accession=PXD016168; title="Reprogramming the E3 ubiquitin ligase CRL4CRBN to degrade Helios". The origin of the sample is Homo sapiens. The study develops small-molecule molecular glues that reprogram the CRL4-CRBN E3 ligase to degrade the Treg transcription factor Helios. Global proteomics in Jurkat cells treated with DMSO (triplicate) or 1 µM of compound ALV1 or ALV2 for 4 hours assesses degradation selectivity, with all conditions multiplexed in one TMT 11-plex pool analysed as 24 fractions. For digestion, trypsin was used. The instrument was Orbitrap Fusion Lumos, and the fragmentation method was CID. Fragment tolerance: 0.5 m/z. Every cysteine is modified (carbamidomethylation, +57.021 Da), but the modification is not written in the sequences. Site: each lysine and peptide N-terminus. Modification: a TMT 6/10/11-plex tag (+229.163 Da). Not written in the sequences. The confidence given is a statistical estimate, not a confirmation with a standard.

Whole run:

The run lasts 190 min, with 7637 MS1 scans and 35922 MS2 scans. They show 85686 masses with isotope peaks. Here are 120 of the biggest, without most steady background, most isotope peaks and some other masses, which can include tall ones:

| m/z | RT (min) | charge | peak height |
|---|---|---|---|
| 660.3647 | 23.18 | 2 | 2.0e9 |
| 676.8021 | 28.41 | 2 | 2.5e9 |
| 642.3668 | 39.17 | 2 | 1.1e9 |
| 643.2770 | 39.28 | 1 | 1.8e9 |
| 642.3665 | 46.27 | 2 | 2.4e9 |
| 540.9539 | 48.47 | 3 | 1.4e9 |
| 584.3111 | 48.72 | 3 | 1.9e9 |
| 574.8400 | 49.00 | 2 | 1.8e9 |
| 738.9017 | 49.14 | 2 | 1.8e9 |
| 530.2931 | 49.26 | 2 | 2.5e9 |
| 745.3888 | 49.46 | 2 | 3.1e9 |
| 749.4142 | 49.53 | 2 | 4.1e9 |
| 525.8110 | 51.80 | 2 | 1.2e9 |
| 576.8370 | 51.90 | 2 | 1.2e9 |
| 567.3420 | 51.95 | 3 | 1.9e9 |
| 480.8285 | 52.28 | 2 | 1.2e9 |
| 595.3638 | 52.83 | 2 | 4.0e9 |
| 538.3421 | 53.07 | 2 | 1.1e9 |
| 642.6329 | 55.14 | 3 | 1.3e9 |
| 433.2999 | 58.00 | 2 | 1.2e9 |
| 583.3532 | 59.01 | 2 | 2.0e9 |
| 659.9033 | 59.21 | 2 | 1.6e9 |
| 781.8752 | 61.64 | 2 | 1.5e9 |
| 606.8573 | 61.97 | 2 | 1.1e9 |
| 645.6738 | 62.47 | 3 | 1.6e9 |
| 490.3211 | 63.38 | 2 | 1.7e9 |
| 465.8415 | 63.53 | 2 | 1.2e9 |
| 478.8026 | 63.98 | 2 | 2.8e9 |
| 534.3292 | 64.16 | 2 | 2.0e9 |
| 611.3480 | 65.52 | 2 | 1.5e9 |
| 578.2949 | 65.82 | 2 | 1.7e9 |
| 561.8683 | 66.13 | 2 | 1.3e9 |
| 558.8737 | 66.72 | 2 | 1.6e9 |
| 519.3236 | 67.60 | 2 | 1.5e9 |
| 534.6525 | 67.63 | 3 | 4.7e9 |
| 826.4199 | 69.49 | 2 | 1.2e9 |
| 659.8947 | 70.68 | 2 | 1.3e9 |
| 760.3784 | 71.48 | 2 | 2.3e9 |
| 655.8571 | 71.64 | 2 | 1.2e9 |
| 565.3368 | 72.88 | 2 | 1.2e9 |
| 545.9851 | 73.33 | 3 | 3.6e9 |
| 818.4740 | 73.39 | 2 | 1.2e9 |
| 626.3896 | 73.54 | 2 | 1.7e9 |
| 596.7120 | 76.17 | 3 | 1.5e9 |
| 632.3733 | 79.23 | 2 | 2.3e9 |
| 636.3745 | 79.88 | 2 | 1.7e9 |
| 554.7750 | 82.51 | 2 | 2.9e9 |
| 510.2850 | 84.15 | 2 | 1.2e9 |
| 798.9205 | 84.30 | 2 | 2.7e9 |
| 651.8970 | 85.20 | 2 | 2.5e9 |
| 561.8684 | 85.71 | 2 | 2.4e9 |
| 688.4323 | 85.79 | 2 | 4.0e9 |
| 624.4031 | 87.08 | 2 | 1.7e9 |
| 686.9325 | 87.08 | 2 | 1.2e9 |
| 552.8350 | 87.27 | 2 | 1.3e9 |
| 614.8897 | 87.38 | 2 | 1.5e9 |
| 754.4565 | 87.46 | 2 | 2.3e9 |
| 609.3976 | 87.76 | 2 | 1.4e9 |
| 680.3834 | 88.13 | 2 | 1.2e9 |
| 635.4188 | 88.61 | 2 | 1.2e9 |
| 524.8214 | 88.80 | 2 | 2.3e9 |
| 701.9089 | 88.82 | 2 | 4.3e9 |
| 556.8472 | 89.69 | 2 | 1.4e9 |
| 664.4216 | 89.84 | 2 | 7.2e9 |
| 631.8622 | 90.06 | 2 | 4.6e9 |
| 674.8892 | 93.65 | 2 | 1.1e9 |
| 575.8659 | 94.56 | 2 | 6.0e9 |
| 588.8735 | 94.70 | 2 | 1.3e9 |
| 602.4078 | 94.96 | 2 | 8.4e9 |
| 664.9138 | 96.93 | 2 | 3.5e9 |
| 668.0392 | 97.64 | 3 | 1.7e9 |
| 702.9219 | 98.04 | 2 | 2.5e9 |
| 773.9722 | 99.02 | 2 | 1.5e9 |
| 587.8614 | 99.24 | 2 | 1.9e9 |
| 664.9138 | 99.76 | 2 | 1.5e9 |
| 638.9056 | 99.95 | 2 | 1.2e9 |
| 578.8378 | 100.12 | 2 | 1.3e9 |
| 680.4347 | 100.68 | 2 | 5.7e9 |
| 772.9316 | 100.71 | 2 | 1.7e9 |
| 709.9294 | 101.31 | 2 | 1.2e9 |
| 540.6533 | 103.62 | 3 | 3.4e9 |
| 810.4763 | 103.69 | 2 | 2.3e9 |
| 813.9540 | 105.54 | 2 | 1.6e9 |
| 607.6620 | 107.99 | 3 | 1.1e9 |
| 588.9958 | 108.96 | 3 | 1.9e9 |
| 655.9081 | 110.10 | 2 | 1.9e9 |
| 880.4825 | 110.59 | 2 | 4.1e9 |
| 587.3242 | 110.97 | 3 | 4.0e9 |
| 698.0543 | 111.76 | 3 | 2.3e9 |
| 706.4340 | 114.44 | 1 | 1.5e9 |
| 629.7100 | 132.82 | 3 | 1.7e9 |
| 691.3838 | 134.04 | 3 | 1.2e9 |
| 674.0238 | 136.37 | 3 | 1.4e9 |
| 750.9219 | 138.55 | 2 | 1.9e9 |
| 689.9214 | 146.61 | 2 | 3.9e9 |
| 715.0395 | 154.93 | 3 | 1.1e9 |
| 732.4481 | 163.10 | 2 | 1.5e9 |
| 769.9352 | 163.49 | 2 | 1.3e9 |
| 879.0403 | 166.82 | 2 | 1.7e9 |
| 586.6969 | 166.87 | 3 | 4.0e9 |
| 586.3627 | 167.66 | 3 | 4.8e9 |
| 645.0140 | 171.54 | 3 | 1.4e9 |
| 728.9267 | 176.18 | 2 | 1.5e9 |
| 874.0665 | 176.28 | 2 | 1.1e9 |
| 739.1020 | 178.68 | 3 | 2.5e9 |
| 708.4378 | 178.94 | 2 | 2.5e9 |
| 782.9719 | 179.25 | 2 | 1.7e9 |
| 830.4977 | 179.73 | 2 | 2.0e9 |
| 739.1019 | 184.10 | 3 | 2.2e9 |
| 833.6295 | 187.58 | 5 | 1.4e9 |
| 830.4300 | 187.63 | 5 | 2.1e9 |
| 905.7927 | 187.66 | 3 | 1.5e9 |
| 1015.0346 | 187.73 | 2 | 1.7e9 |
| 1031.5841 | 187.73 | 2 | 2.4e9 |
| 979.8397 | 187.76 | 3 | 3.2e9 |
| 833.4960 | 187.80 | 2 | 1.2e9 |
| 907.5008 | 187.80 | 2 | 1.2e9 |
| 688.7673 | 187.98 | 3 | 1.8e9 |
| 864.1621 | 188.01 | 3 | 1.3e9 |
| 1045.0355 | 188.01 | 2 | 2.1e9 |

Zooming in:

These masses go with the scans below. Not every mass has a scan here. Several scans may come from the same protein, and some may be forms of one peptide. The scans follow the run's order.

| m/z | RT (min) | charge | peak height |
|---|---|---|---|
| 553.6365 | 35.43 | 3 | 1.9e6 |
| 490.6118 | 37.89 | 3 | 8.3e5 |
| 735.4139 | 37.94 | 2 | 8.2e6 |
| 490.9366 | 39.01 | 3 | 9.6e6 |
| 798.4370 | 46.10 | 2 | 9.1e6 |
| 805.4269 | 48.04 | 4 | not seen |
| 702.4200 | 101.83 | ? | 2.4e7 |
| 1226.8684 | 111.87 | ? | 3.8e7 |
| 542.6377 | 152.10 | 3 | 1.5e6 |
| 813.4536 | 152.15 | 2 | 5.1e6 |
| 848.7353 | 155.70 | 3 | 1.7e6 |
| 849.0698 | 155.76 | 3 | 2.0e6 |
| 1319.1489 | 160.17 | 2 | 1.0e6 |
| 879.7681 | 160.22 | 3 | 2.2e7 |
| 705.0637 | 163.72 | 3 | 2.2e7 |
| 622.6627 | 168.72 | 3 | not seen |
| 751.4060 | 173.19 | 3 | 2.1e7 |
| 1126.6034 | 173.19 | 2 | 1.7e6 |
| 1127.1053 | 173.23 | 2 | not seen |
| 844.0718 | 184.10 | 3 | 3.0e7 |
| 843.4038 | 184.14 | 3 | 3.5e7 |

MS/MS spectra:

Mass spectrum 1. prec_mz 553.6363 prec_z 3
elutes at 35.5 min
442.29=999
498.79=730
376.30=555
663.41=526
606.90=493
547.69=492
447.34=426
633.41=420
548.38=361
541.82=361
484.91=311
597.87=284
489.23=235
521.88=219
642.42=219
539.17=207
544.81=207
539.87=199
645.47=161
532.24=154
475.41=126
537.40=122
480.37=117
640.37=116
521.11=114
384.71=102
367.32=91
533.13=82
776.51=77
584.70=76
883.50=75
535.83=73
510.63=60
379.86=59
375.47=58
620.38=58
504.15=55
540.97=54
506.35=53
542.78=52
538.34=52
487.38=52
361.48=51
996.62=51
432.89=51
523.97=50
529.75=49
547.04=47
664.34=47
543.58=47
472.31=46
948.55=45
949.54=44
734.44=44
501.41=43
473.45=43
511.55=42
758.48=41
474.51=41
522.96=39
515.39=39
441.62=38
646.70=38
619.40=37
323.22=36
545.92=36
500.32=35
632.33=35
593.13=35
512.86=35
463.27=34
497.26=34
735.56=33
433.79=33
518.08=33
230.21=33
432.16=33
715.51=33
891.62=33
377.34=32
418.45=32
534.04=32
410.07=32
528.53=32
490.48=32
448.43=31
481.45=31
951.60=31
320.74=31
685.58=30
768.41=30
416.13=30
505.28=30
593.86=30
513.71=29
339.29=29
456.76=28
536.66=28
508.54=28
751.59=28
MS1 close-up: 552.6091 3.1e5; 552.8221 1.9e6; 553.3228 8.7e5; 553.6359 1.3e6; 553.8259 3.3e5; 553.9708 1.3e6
Possible sequences:
1. HLCQDLDTAK, probability 0.99
From: Leucine-rich repeat protein 1 (LRR1, Q96L50)
Ions assigned: a1 = 339.29 | b1 = 367.32 | y1 = 376.30 | y1 isotope = 377.34 | b4++ = 384.71 | b5++ = 442.29 | y2 = 447.34 | y2 isotope = 448.43 | b2 = 480.37 | b2 isotope = 481.45 | b6++ = 498.79 | prec-H2O+++ = 547.69 | y3 = 548.38 | b8-H2O++ = 597.87 | b8++ = 606.90 | b9-H2O++ = 633.41 | b3 = 640.37 | b9++ = 642.42 | y4-H2O = 645.47 | y4 = 663.41 | y4 isotope = 664.34 | b4 = 768.41 | y5 = 776.51 | b5 = 883.50 | y6 = 891.62 | b6 = 996.62

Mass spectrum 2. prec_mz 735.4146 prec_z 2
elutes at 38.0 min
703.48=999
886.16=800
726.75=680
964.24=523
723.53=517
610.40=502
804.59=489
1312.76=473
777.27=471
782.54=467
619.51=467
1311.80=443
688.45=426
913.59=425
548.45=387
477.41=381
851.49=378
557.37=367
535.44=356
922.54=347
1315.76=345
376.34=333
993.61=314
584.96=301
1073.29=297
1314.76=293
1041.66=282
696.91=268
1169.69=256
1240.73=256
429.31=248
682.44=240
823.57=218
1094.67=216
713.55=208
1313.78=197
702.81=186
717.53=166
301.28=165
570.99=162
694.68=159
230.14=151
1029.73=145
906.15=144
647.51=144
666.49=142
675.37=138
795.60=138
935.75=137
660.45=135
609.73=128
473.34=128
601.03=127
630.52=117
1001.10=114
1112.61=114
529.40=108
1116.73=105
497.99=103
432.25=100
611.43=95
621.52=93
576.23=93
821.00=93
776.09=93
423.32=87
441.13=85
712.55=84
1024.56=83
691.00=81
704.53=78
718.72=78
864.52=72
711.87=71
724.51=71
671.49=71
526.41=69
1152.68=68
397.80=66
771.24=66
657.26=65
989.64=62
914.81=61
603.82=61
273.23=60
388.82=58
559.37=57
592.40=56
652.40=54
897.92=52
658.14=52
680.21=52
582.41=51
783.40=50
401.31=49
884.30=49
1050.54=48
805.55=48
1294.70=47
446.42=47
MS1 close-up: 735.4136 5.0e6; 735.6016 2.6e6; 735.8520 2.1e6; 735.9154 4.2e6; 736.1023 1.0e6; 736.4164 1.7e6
Possible sequences:
1. AQQMYAATK, probability 0.99
From: DNA polymerase subunit gamma-1 (POLG, P54098)
Ions assigned: a1 = 273.23 | b1 = 301.28 | y1 = 376.34 | a2 = 401.31 | b2 = 429.31 | y2 = 477.41 | a3 = 529.40 | y3 = 548.45 | b3 = 557.37 | y4 = 619.51 | a4 = 660.45 | b4-NH3 = 671.49 | b4 = 688.45 | prec-H2O++ = 726.75 | y5 = 782.54 | y5 isotope = 783.40 | b5 = 851.49 | y6 = 913.59 | b6 = 922.54 | b7 = 993.61 | y7 = 1041.66 | b8 = 1094.67 | y8-NH3 = 1152.68 | y8 = 1169.69

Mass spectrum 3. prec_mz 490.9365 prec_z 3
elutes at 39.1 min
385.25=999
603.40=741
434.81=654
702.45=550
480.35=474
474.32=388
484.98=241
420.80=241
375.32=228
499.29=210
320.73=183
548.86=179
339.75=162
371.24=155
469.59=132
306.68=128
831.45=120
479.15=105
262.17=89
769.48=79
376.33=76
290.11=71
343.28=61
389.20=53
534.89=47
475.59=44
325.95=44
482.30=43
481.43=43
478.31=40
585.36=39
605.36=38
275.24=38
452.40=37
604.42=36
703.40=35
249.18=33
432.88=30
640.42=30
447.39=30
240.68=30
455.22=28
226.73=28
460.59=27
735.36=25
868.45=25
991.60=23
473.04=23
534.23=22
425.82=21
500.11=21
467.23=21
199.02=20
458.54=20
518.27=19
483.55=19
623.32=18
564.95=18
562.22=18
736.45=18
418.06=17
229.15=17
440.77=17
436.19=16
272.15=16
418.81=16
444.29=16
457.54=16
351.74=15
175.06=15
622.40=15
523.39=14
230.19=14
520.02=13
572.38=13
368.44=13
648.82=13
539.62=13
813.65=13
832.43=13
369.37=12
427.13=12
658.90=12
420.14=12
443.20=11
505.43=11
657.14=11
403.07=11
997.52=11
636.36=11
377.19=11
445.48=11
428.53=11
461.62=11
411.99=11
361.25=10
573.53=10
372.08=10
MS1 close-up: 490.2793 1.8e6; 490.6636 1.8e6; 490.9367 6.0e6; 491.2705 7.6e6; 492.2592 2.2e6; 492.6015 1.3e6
Possible sequences:
1. LHCEVEVISR, probability 0.99
From: Leucine-rich repeat protein 1 (LRR1, Q96L50)
Ions assigned: b2++ = 240.68 | y2 = 262.17 | b3++ = 320.73 | b1 = 343.28 | y3 = 375.32 | y3 isotope = 376.33 | b4++ = 385.25 | b5++ = 434.81 | a2 = 452.40 | y4 = 474.32 | b2 = 480.35 | b2 isotope = 481.43 | prec-H2O+++ = 484.98 | b6++ = 499.29 | b7++ = 548.86 | y5-H2O = 585.36 | y5 = 603.40 | y5 isotope = 604.42 | b8++ = 605.36 | b3 = 640.42 | y6 = 702.45 | y6 isotope = 703.40 | b4 = 769.48 | y7 = 831.45 | y7 isotope = 832.43 | b5 = 868.45 | y8 = 991.60

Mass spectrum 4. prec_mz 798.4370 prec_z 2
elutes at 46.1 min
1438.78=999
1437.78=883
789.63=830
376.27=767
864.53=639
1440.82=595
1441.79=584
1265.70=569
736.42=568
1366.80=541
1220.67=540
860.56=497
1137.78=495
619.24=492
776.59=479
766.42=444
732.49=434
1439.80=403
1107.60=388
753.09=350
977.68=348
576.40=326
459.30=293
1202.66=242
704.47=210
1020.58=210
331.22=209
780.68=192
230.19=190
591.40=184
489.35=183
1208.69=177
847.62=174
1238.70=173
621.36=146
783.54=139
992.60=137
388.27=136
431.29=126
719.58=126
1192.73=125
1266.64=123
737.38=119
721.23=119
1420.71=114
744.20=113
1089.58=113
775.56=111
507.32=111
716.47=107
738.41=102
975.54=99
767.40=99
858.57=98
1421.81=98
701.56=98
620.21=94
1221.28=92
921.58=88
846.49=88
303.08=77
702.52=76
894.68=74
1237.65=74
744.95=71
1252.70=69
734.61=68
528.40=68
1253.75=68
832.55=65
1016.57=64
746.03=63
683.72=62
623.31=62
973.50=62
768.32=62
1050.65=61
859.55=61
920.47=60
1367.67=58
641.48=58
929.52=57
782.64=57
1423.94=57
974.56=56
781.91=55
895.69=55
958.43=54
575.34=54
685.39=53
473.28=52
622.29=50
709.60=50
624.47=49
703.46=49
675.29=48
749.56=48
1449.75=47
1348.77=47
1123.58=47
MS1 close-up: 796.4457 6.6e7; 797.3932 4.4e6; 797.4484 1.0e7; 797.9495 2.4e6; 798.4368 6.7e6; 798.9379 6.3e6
Possible sequences:
1. TGACIQCSIK, probability 0.99
From: Protein Jade-3 (JADE3, Q92613)
Ions assigned: b1 = 331.22 | y1 = 376.27 | b2 = 388.27 | a3 = 431.29 | b3 = 459.30 | y2 or y6++ = 489.35 | y3 = 576.40 | a4 = 591.40 | b4 = 619.24 | b4 isotope = 620.21 | a5 = 704.47 | b5 = 732.49 | y4 = 736.42 | y4 isotope = 737.38 | prec-H2O++ = 789.63 | a6 = 832.55 | y5-H2O = 846.49 | b6 = 860.56 | y5 = 864.53 | y6 = 977.68 | b7 = 1020.58 | b8-H2O = 1089.58 | b8 = 1107.60 | y7 = 1137.78 | b9-H2O = 1202.66 | y8 = 1208.69 | b9 = 1220.67 | y9 = 1265.70 | y9 isotope = 1266.64

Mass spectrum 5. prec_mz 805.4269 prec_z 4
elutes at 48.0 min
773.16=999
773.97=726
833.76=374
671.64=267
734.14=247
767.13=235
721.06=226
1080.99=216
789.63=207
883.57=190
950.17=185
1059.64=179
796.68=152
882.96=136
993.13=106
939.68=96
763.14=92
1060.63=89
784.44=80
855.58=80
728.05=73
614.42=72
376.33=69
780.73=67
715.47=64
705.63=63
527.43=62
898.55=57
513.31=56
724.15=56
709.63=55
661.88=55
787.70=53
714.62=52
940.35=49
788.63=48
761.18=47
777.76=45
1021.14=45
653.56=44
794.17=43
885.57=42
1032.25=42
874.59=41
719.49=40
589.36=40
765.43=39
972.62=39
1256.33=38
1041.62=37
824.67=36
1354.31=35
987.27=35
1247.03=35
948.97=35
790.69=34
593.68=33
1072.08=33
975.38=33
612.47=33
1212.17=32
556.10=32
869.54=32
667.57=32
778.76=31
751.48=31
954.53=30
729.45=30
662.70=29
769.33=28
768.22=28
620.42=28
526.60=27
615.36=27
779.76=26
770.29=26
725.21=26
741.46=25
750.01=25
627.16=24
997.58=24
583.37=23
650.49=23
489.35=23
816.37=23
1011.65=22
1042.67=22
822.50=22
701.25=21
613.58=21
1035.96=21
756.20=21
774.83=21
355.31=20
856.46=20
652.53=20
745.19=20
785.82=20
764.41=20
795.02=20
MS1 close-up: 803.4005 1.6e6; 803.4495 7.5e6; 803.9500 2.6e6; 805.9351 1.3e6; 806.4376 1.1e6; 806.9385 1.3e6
Possible sequences:
1. PTVSPSSSSPNALVAQGSHSSTNSPVHK, probability 0.99
From: Ubinuclein-2 (UBN2, Q6ZU65)
Ions assigned: y1 = 376.33 | y2 = 513.31 | b3 = 527.43 | y3 = 612.47 | b4 = 614.42 | b4 isotope = 615.36 | b12++ = 671.64 | y4 = 709.63 | y19+++ = 721.06 | y12++ = 734.14 | y21-H2O+++ or y21-NH3+++ = 773.16 | y5 = 796.68 | y14++ = 833.76 | y15++ = 882.96 | b7 = 885.57 | y16++ = 939.68 | b8 = 972.62 | y7 = 1011.65 | b9 = 1059.64 | b9 isotope = 1060.63 | y19++ = 1080.99

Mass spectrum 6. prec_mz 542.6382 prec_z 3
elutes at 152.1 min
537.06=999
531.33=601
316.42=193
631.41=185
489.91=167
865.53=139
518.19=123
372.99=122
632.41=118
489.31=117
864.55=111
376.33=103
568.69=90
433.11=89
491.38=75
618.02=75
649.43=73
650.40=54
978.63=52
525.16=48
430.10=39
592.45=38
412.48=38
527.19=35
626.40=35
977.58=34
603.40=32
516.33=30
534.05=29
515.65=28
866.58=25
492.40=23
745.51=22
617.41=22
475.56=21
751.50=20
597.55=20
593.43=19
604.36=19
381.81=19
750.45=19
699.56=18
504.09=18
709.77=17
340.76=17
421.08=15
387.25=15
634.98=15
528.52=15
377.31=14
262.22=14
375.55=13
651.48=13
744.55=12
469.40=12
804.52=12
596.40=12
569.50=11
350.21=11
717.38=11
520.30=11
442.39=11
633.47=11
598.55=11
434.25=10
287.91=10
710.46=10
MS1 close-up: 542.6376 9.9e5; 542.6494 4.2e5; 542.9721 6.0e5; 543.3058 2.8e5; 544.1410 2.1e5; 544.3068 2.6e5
Possible sequences:
1. LMEFNLGTDK, probability 0.99
From: Exocyst complex component 5 (EXOC5, O00471)
Ions assigned: y5-H2O++ = 372.99 | y1 = 376.33 | y1 isotope = 377.31 | b5++ = 433.11 | b6++ = 489.31 | y2 = 491.38 | y2 isotope = 492.40 | b7++ = 518.19 | prec-H2O+++ = 537.06 | b8++ = 568.69 | y3 = 592.45 | y3 isotope = 593.43 | b3 = 603.40 | y4-H2O = 631.41 | y4 = 649.43 | y5-NH3 = 745.51 | b5 = 864.55 | b6 = 977.58

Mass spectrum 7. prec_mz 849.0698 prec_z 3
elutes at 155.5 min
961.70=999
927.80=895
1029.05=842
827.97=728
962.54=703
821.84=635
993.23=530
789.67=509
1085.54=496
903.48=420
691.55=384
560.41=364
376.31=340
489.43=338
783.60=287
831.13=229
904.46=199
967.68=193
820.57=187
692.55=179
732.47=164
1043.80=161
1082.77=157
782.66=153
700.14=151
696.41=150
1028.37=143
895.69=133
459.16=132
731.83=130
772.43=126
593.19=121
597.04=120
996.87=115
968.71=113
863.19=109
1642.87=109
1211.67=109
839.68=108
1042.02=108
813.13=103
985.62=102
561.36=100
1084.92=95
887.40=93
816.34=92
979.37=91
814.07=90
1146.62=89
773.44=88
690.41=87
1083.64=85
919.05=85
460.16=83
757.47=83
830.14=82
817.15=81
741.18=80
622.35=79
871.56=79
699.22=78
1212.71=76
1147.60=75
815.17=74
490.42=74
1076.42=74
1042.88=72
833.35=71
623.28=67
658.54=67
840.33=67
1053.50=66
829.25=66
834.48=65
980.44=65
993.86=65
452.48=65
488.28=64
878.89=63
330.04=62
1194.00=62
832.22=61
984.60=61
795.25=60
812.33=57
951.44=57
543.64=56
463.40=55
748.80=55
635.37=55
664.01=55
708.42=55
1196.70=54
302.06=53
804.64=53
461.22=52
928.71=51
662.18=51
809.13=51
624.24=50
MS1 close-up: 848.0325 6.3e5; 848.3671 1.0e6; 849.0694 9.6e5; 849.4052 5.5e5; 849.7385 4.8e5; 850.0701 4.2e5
Possible sequences:
1. EEM(ox)HMPTTMEDFEMALK isolated at M+1, probability 0.90
2. EEMHM(ox)PTTMEDFEMALK isolated at M+1, probability 0.05
The site of the modification is ambiguous.
From: Katanin p60 ATPase-containing subunit A1 (KATNA1, O75449)
Ions assigned, assuming the first: y1 = 376.31 | b5++ = 452.48 | b2 = 488.28 | y2 = 489.43 | y2 isotope = 490.42 | y3 = 560.41 | y3 isotope = 561.36 | b3 = 635.37 | b9-H2O++ = 658.54 | y4 = 691.55 | y4 isotope = 692.55 | b10++ = 731.83 | b4 = 772.43 | b11++ = 789.67 | y5 = 820.57 | y12++ = 821.84 | b12++ = 863.19 | y13++ = 887.40 | b5 = 903.48 | b5 isotope = 904.46 | b13++ = 927.80 | y6 = 967.68 | y6 isotope = 968.71 | b14++ = 993.23 | y7 = 1082.77 | y7 isotope = 1083.64 | y8 = 1211.67 | y8 isotope = 1212.71

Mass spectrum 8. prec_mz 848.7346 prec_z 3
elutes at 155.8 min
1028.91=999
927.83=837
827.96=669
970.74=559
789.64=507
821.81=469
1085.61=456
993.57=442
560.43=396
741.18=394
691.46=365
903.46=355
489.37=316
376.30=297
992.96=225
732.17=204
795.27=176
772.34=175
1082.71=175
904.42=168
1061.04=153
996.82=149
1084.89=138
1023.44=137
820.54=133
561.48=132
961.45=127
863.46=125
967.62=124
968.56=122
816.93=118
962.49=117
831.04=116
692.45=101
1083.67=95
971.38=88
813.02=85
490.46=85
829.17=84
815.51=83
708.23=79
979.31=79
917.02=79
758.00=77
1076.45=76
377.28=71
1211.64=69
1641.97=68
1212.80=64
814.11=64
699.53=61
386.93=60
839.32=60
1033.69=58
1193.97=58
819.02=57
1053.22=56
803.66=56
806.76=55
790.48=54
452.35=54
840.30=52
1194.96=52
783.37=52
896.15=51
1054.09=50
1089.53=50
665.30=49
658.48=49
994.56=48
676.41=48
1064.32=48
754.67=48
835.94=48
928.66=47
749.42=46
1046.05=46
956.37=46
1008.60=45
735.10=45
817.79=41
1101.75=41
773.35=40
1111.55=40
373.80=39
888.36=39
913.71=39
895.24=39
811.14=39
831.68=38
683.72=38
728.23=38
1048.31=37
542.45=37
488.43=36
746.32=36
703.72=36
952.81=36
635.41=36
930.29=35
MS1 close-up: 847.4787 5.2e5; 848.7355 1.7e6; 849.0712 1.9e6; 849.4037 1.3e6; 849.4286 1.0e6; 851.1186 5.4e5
Possible sequences:
1. EEM(ox)HMPTTMEDFEMALK, probability 0.95
From: Katanin p60 ATPase-containing subunit A1 (KATNA1, O75449)
Ions assigned: y1 = 376.30 | y1 isotope = 377.28 | b5++ = 452.35 | y2 = 489.37 | y2 isotope = 490.46 | y3 = 560.43 | y3 isotope = 561.48 | b3 = 635.41 | y4 = 691.46 | y4 isotope = 692.45 | b10++ = 732.17 | b4 = 772.34 | b4 isotope = 773.35 | b11++ = 789.64 | y5 = 820.54 | y12++ = 821.81 | b5 = 903.46 | b5 isotope = 904.42 | b13++ = 927.83 | y6 = 967.62 | b14++ = 992.96 | y15++ or b15++ = 1028.91 | y7 = 1082.71 | y7 isotope = 1083.67 | y8 = 1211.64 | y8 isotope = 1212.80 | y12 = 1641.97

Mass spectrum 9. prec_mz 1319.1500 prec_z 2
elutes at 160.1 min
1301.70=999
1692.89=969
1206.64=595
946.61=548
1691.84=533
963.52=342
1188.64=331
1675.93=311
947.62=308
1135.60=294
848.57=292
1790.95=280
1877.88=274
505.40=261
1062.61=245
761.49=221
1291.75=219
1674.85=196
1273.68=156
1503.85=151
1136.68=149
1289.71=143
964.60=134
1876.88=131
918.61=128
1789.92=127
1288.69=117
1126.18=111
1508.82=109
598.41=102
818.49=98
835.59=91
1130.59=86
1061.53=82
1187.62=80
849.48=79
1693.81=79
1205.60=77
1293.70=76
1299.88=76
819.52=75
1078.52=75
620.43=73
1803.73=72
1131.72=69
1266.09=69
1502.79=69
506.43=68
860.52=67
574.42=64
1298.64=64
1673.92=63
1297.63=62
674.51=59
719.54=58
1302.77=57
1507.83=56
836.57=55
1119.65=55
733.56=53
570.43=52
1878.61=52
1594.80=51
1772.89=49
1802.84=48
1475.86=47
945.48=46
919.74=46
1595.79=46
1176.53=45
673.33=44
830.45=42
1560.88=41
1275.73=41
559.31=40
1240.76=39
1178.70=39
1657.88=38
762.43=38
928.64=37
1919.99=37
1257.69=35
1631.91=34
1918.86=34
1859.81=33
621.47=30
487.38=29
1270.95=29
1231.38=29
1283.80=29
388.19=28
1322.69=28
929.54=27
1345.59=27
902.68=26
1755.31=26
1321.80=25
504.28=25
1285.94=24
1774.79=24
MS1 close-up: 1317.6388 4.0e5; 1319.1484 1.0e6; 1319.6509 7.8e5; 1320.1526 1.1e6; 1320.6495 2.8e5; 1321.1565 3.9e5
Possible sequences:
1. GTPLYGQPSWWGDDEVDEK, probability 0.99
From: Centrosomal protein of 170 kDa (CEP170, Q5SW79)
Ions assigned: b2 = 388.19 | y2-H2O = 487.38 | y2 = 505.40 | y2 isotope = 506.43 | a4 = 570.43 | b4 = 598.41 | y3 = 620.43 | y3 isotope = 621.47 | y4 = 719.54 | a5 = 733.56 | b5 = 761.49 | b5 isotope = 762.43 | b6 = 818.49 | y5-H2O = 830.45 | y5 = 848.57 | y5 isotope = 849.48 | a7 = 918.61 | b7-H2O = 928.64 | y6-H2O = 945.48 | b7 = 946.61 | b7 isotope = 947.62 | y6 = 963.52 | y6 isotope = 964.60 | y7-NH3 = 1061.53 | y7 = 1078.52 | b9 = 1130.59 | b9 isotope = 1131.72 | y8 = 1135.60 | y8 isotope = 1136.68 | a10 = 1288.69 | b10-H2O = 1298.64 | y9 = 1321.80 | b11 = 1502.79 | y10 = 1507.83 | y11 = 1594.80 | y11 isotope = 1595.79 | b13-NH3 = 1657.88 | y12-H2O = 1673.92 | b13 = 1674.85 | y12 = 1691.84 | b14-NH3 = 1772.89 | b14 = 1789.92 | y13-NH3 = 1802.84 | y14-NH3 = 1859.81 | y14 = 1876.88 | b15 = 1918.86 | b15 isotope = 1919.99

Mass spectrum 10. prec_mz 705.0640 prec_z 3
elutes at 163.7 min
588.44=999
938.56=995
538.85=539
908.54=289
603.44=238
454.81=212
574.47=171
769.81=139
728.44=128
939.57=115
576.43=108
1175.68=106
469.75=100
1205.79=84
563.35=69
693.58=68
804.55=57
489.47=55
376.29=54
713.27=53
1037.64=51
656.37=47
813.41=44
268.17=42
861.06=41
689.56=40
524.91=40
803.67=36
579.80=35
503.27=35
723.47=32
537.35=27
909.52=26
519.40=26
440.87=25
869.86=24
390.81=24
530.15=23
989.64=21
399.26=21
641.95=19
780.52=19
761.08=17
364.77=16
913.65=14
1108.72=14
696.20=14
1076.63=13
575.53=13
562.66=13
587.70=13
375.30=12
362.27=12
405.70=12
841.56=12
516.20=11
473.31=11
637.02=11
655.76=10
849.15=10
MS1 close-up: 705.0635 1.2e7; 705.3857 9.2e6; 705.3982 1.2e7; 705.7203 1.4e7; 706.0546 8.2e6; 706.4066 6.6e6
Possible sequences:
1. HGLWGQPAVPLPDVELR, probability 0.99
From: DNA polymerase subunit gamma-1 (POLG, P54098)
Ions assigned: b5++ = 390.81 | y3-H2O = 399.26 | b6++ = 454.81 | y8++ = 469.75 | b7++ = 503.27 | b3 = 537.35 | b8++ = 538.85 | b9++ = 588.44 | y11++ = 603.44 | b11++ = 693.58 | b4 = 723.47 | y6 = 728.44 | b5 = 780.52 | b6 = 908.54 | b6 isotope = 909.52 | y8 = 938.56 | y8 isotope = 939.57 | y9 = 1037.64 | b8 = 1076.63 | y10 = 1108.72 | b9 = 1175.68 | y11 = 1205.79

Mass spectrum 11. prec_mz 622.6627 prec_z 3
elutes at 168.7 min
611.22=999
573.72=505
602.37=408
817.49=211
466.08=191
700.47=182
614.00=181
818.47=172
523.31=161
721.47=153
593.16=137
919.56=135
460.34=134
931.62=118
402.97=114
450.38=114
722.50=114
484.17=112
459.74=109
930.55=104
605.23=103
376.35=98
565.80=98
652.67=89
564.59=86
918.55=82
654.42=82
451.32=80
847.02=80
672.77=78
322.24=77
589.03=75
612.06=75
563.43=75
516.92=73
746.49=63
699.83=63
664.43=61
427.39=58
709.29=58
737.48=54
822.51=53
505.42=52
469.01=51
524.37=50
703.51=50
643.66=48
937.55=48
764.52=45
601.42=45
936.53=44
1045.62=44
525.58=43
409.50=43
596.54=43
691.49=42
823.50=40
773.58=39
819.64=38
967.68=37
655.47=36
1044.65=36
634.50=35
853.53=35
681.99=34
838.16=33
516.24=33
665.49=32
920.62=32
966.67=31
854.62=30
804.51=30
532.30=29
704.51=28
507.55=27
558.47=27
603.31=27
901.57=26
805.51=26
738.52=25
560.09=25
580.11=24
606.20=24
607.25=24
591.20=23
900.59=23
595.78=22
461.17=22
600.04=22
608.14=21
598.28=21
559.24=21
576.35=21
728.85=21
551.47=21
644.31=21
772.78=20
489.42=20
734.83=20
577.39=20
Possible sequences:
1. YGGFYINTGTLQFR, probability 0.99
From: Ubinuclein-2 (UBN2, Q6ZU65)
Ions assigned: y2 = 322.24 | y7-H2O++ = 402.97 | y3 or b2 = 450.38 | y4 = 563.43 | b8-H2O++ = 564.59 | b8++ = 573.72 | b10++ = 652.67 | b4 = 654.42 | b4 isotope = 655.47 | y5 = 664.43 | y5 isotope = 665.49 | y6 = 721.47 | b5 = 817.49 | y7 = 822.51 | y8-H2O = 918.55 | y8-NH3 = 919.56 | y8-NH3 isotope = 920.62 | b6 = 930.55 | y8 = 936.53 | b7 = 1044.65

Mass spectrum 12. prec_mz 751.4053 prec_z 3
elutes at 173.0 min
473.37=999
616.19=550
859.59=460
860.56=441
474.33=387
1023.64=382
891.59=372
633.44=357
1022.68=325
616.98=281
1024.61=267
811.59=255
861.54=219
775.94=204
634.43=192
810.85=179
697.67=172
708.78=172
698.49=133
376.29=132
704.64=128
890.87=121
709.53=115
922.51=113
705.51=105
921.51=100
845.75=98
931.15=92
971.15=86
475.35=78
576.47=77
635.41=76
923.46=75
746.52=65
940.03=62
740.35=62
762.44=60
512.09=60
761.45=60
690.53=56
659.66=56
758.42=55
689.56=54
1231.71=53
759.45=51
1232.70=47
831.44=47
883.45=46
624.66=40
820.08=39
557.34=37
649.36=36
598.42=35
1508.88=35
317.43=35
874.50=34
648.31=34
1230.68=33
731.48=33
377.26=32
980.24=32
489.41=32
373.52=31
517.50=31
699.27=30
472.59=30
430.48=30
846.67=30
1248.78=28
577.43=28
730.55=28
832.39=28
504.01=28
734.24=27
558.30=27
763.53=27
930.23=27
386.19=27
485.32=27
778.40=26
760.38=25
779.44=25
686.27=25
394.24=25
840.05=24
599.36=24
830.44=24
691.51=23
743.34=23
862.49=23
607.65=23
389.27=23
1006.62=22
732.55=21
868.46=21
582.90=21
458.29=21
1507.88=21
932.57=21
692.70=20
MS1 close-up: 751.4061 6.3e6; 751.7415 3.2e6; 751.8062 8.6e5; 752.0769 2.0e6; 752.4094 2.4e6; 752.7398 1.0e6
Possible sequences:
1. SCVLGIYPQCVLCPK, probability 0.99
From: Protein Jade-3 (JADE3, Q92613)
Ions assigned: y1 = 376.29 | y1 isotope = 377.26 | y2 = 473.37 | y2 isotope = 474.33 | b3 = 576.47 | b3 isotope = 577.43 | y8++ = 616.19 | y3 = 633.44 | y3 isotope = 634.43 | y9++ = 697.67 | b10++ = 704.64 | b12++ = 810.85 | y5 = 845.75 | y5 isotope = 846.67 | b6 = 859.59 | b13++ = 890.87 | b7 = 1022.68 | y8 = 1230.68

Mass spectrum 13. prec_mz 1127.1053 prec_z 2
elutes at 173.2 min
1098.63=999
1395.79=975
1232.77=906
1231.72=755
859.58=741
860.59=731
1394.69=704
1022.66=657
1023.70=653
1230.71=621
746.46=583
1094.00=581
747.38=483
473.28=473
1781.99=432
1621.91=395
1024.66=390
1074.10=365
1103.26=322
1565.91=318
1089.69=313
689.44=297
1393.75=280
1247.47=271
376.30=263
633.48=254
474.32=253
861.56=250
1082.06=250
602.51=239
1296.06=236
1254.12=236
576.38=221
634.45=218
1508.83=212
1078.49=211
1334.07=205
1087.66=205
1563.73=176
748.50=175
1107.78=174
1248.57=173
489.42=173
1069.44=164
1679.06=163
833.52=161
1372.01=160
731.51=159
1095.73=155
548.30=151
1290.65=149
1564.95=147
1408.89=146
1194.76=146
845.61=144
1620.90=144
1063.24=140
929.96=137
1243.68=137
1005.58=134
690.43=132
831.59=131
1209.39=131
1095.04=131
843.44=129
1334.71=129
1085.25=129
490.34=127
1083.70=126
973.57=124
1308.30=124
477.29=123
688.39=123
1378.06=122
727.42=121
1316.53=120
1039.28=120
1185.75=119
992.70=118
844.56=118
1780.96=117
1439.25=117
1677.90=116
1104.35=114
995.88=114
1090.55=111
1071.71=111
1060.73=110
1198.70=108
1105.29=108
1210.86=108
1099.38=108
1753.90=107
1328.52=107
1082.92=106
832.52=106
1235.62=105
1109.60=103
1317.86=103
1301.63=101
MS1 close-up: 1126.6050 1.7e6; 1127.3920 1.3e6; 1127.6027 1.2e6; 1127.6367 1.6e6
Against scan 12, the neutral mass is about 1.00 Da heavier. Recurring here: scan 12's b3, b6, b7, y1, y2, y3 and y5.
Possible sequences:
1. SCVLGIYPQ(deam)CVLCPK, probability 0.75
2. SCVLGIYPQCVLCPK isolated at M+1, probability 0.15
Either deamidation, or the instrument picked a heavier isotope.
From: Protein Jade-3 (JADE3, Q92613)
Ions assigned, assuming the first: y1 = 376.30 | y2 = 473.28 | b2 = 477.29 | a3 = 548.30 | b3 = 576.38 | y3 = 633.48 | b4 = 689.44 | b4 isotope = 690.43 | y4 or b5 = 746.46 | a6 = 831.59 | y5 = 845.61 | b6 = 859.58 | y6 = 1005.58 | b7 = 1022.66 | b9-H2O = 1230.71 | y8 = 1231.72 | y9 = 1394.69 | b12 = 1620.90 | y12 = 1677.90 | b13 = 1780.96

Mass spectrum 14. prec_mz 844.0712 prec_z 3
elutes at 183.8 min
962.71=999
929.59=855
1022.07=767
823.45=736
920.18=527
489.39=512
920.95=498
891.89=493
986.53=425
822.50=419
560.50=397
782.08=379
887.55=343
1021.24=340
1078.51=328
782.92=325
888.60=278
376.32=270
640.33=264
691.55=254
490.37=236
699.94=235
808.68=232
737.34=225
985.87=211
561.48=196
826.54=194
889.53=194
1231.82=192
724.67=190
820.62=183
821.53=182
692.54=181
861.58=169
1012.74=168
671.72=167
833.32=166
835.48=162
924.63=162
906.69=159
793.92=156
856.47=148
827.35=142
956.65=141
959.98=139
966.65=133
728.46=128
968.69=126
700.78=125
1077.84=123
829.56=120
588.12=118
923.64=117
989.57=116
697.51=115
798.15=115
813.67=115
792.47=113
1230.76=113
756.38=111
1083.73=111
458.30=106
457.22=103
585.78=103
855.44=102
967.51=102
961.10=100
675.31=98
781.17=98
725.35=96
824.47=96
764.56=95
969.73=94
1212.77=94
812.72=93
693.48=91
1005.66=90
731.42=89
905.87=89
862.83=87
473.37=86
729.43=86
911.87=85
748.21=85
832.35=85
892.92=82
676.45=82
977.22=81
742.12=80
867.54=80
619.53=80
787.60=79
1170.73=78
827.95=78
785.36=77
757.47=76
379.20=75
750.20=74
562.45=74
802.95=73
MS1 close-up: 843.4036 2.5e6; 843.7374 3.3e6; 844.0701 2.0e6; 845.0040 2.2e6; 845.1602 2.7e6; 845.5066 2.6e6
Possible sequences:
1. EEMHMPTTMEDFEMALK isolated at M+2, probability 0.80
From: Katanin p60 ATPase-containing subunit A1 (KATNA1, O75449), if the peptide is right
Ions assigned: y1 = 376.32 | y2 = 489.39 | y3 = 560.50 | y3 isotope = 561.48 | y4 = 691.55 | a4 = 728.46 | b4 = 756.38 | y5 = 820.62 | y15++ = 1021.24

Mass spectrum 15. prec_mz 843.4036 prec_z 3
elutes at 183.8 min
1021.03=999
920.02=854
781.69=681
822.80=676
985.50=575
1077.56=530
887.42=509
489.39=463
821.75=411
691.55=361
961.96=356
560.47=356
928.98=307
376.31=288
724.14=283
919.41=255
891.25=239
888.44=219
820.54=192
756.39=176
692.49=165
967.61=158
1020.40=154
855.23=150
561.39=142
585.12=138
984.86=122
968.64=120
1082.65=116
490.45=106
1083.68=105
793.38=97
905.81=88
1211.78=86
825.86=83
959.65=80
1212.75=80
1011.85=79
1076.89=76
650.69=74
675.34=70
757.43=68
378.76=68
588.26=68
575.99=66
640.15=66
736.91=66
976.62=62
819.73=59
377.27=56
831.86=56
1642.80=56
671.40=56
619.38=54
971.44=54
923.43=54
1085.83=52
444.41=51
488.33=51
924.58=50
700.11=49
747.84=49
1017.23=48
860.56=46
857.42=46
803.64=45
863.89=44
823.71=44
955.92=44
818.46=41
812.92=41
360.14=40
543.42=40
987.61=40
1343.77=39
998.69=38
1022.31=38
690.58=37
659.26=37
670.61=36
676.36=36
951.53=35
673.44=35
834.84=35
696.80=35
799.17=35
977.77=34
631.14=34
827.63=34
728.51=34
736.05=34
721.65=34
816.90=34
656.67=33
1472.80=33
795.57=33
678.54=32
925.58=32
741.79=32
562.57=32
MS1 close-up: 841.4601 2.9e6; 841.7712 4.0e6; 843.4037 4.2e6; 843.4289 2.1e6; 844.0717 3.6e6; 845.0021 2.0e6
Compared with scan 8, the neutral mass is about 15.99 Da lighter. Recurring here: scan 8's y2, y3, y4, y5, y6, y7, y8 and y12++. Shifted by that mass, divided by the ion's charge: that scan's b3 to 619.38, b4 to 756.39, b5 to 887.42, b11++ to 781.69, b13++ to 919.41.
Possible sequences:
1. EEMHMPTTMEDFEMALK, probability 0.99
From: Katanin p60 ATPase-containing subunit A1 (KATNA1, O75449)
Ions assigned: y1 = 376.31 | y1 isotope = 377.27 | b4++ = 378.76 | b2 = 488.33 | y2 = 489.39 | y2 isotope = 490.45 | y3 = 560.47 | y3 isotope = 561.39 | b3 = 619.38 | y4-H2O = 673.44 | y4 = 691.55 | y4 isotope = 692.49 | b10++ or y16+++ = 724.14 | b4 = 756.39 | b4 isotope = 757.43 | b11++ = 781.69 | y5 = 820.54 | y12++ = 821.75 | b12++ = 855.23 | b5 = 887.42 | b5 isotope = 888.44 | b13++ = 919.41 | y6 = 967.61 | y6 isotope = 968.64 | b14++ = 984.86 | b15++ = 1020.40 | y15++ = 1021.03 | y7 = 1082.65 | y8 = 1211.78 | y8 isotope = 1212.75

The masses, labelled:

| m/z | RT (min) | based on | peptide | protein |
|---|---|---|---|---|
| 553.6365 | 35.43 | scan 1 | HLCQDLDTAK | LRR1 |
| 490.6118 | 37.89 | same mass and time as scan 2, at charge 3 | AQQMYAATK | POLG |
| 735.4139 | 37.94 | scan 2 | AQQMYAATK | POLG |
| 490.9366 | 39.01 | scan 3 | LHCEVEVISR | LRR1 |
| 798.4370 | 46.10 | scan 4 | TGACIQCSIK | JADE3 |
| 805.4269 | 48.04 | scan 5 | PTVSPSSSSPNALVAQGSHSSTNSPVHK | UBN2 |
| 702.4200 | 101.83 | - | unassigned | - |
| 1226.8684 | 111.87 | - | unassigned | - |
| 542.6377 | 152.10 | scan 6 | LMEFNLGTDK | EXOC5 |
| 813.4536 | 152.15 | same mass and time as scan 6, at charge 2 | LMEFNLGTDK | EXOC5 |
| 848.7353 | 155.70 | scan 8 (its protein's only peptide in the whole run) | EEM(ox)HMPTTMEDFEMALK | KATNA1 (rests on one peptide) |
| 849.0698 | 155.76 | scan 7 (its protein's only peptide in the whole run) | EEM(ox)HMPTTMEDFEMALK isolated at M+1 (site uncertain) | KATNA1 (rests on one peptide) |
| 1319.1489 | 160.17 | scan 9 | GTPLYGQPSWWGDDEVDEK | CEP170 |
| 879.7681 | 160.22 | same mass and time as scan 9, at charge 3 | GTPLYGQPSWWGDDEVDEK | CEP170 |
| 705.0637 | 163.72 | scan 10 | HGLWGQPAVPLPDVELR | POLG |
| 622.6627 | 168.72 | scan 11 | YGGFYINTGTLQFR | UBN2 |
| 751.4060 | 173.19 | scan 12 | SCVLGIYPQCVLCPK | JADE3 |
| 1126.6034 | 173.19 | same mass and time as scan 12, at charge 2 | SCVLGIYPQCVLCPK | JADE3 |
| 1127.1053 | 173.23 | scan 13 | SCVLGIYPQ(deam)CVLCPK (uncertain) | JADE3 |
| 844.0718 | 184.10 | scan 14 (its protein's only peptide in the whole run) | EEMHMPTTMEDFEMALK isolated at M+2 (uncertain) | KATNA1, if the peptide is right (rests on one peptide) |
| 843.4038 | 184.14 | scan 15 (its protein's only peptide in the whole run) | EEMHMPTTMEDFEMALK | KATNA1 (rests on one peptide) |

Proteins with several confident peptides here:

- Scans 1 and 3: 2 peptides of Leucine-rich repeat protein 1 (LRR1, Q96L50). These scans cover residues 3-12 and 346-355 of its 414 residues.
- Scans 2 and 10: 2 peptides of DNA polymerase subunit gamma-1 (POLG, P54098). These scans cover residues 110-126 and 982-990 of its 1239 residues.
- Scans 4, 12 and 13: 2 peptides of Protein Jade-3 (JADE3, Q92613). These scans cover residues 246-260 and 319-328 of its 823 residues.
- Scans 5 and 11: 2 peptides of Ubinuclein-2 (UBN2, Q6ZU65). These scans cover residues 234-247 and 1085-1112 of its 1347 residues.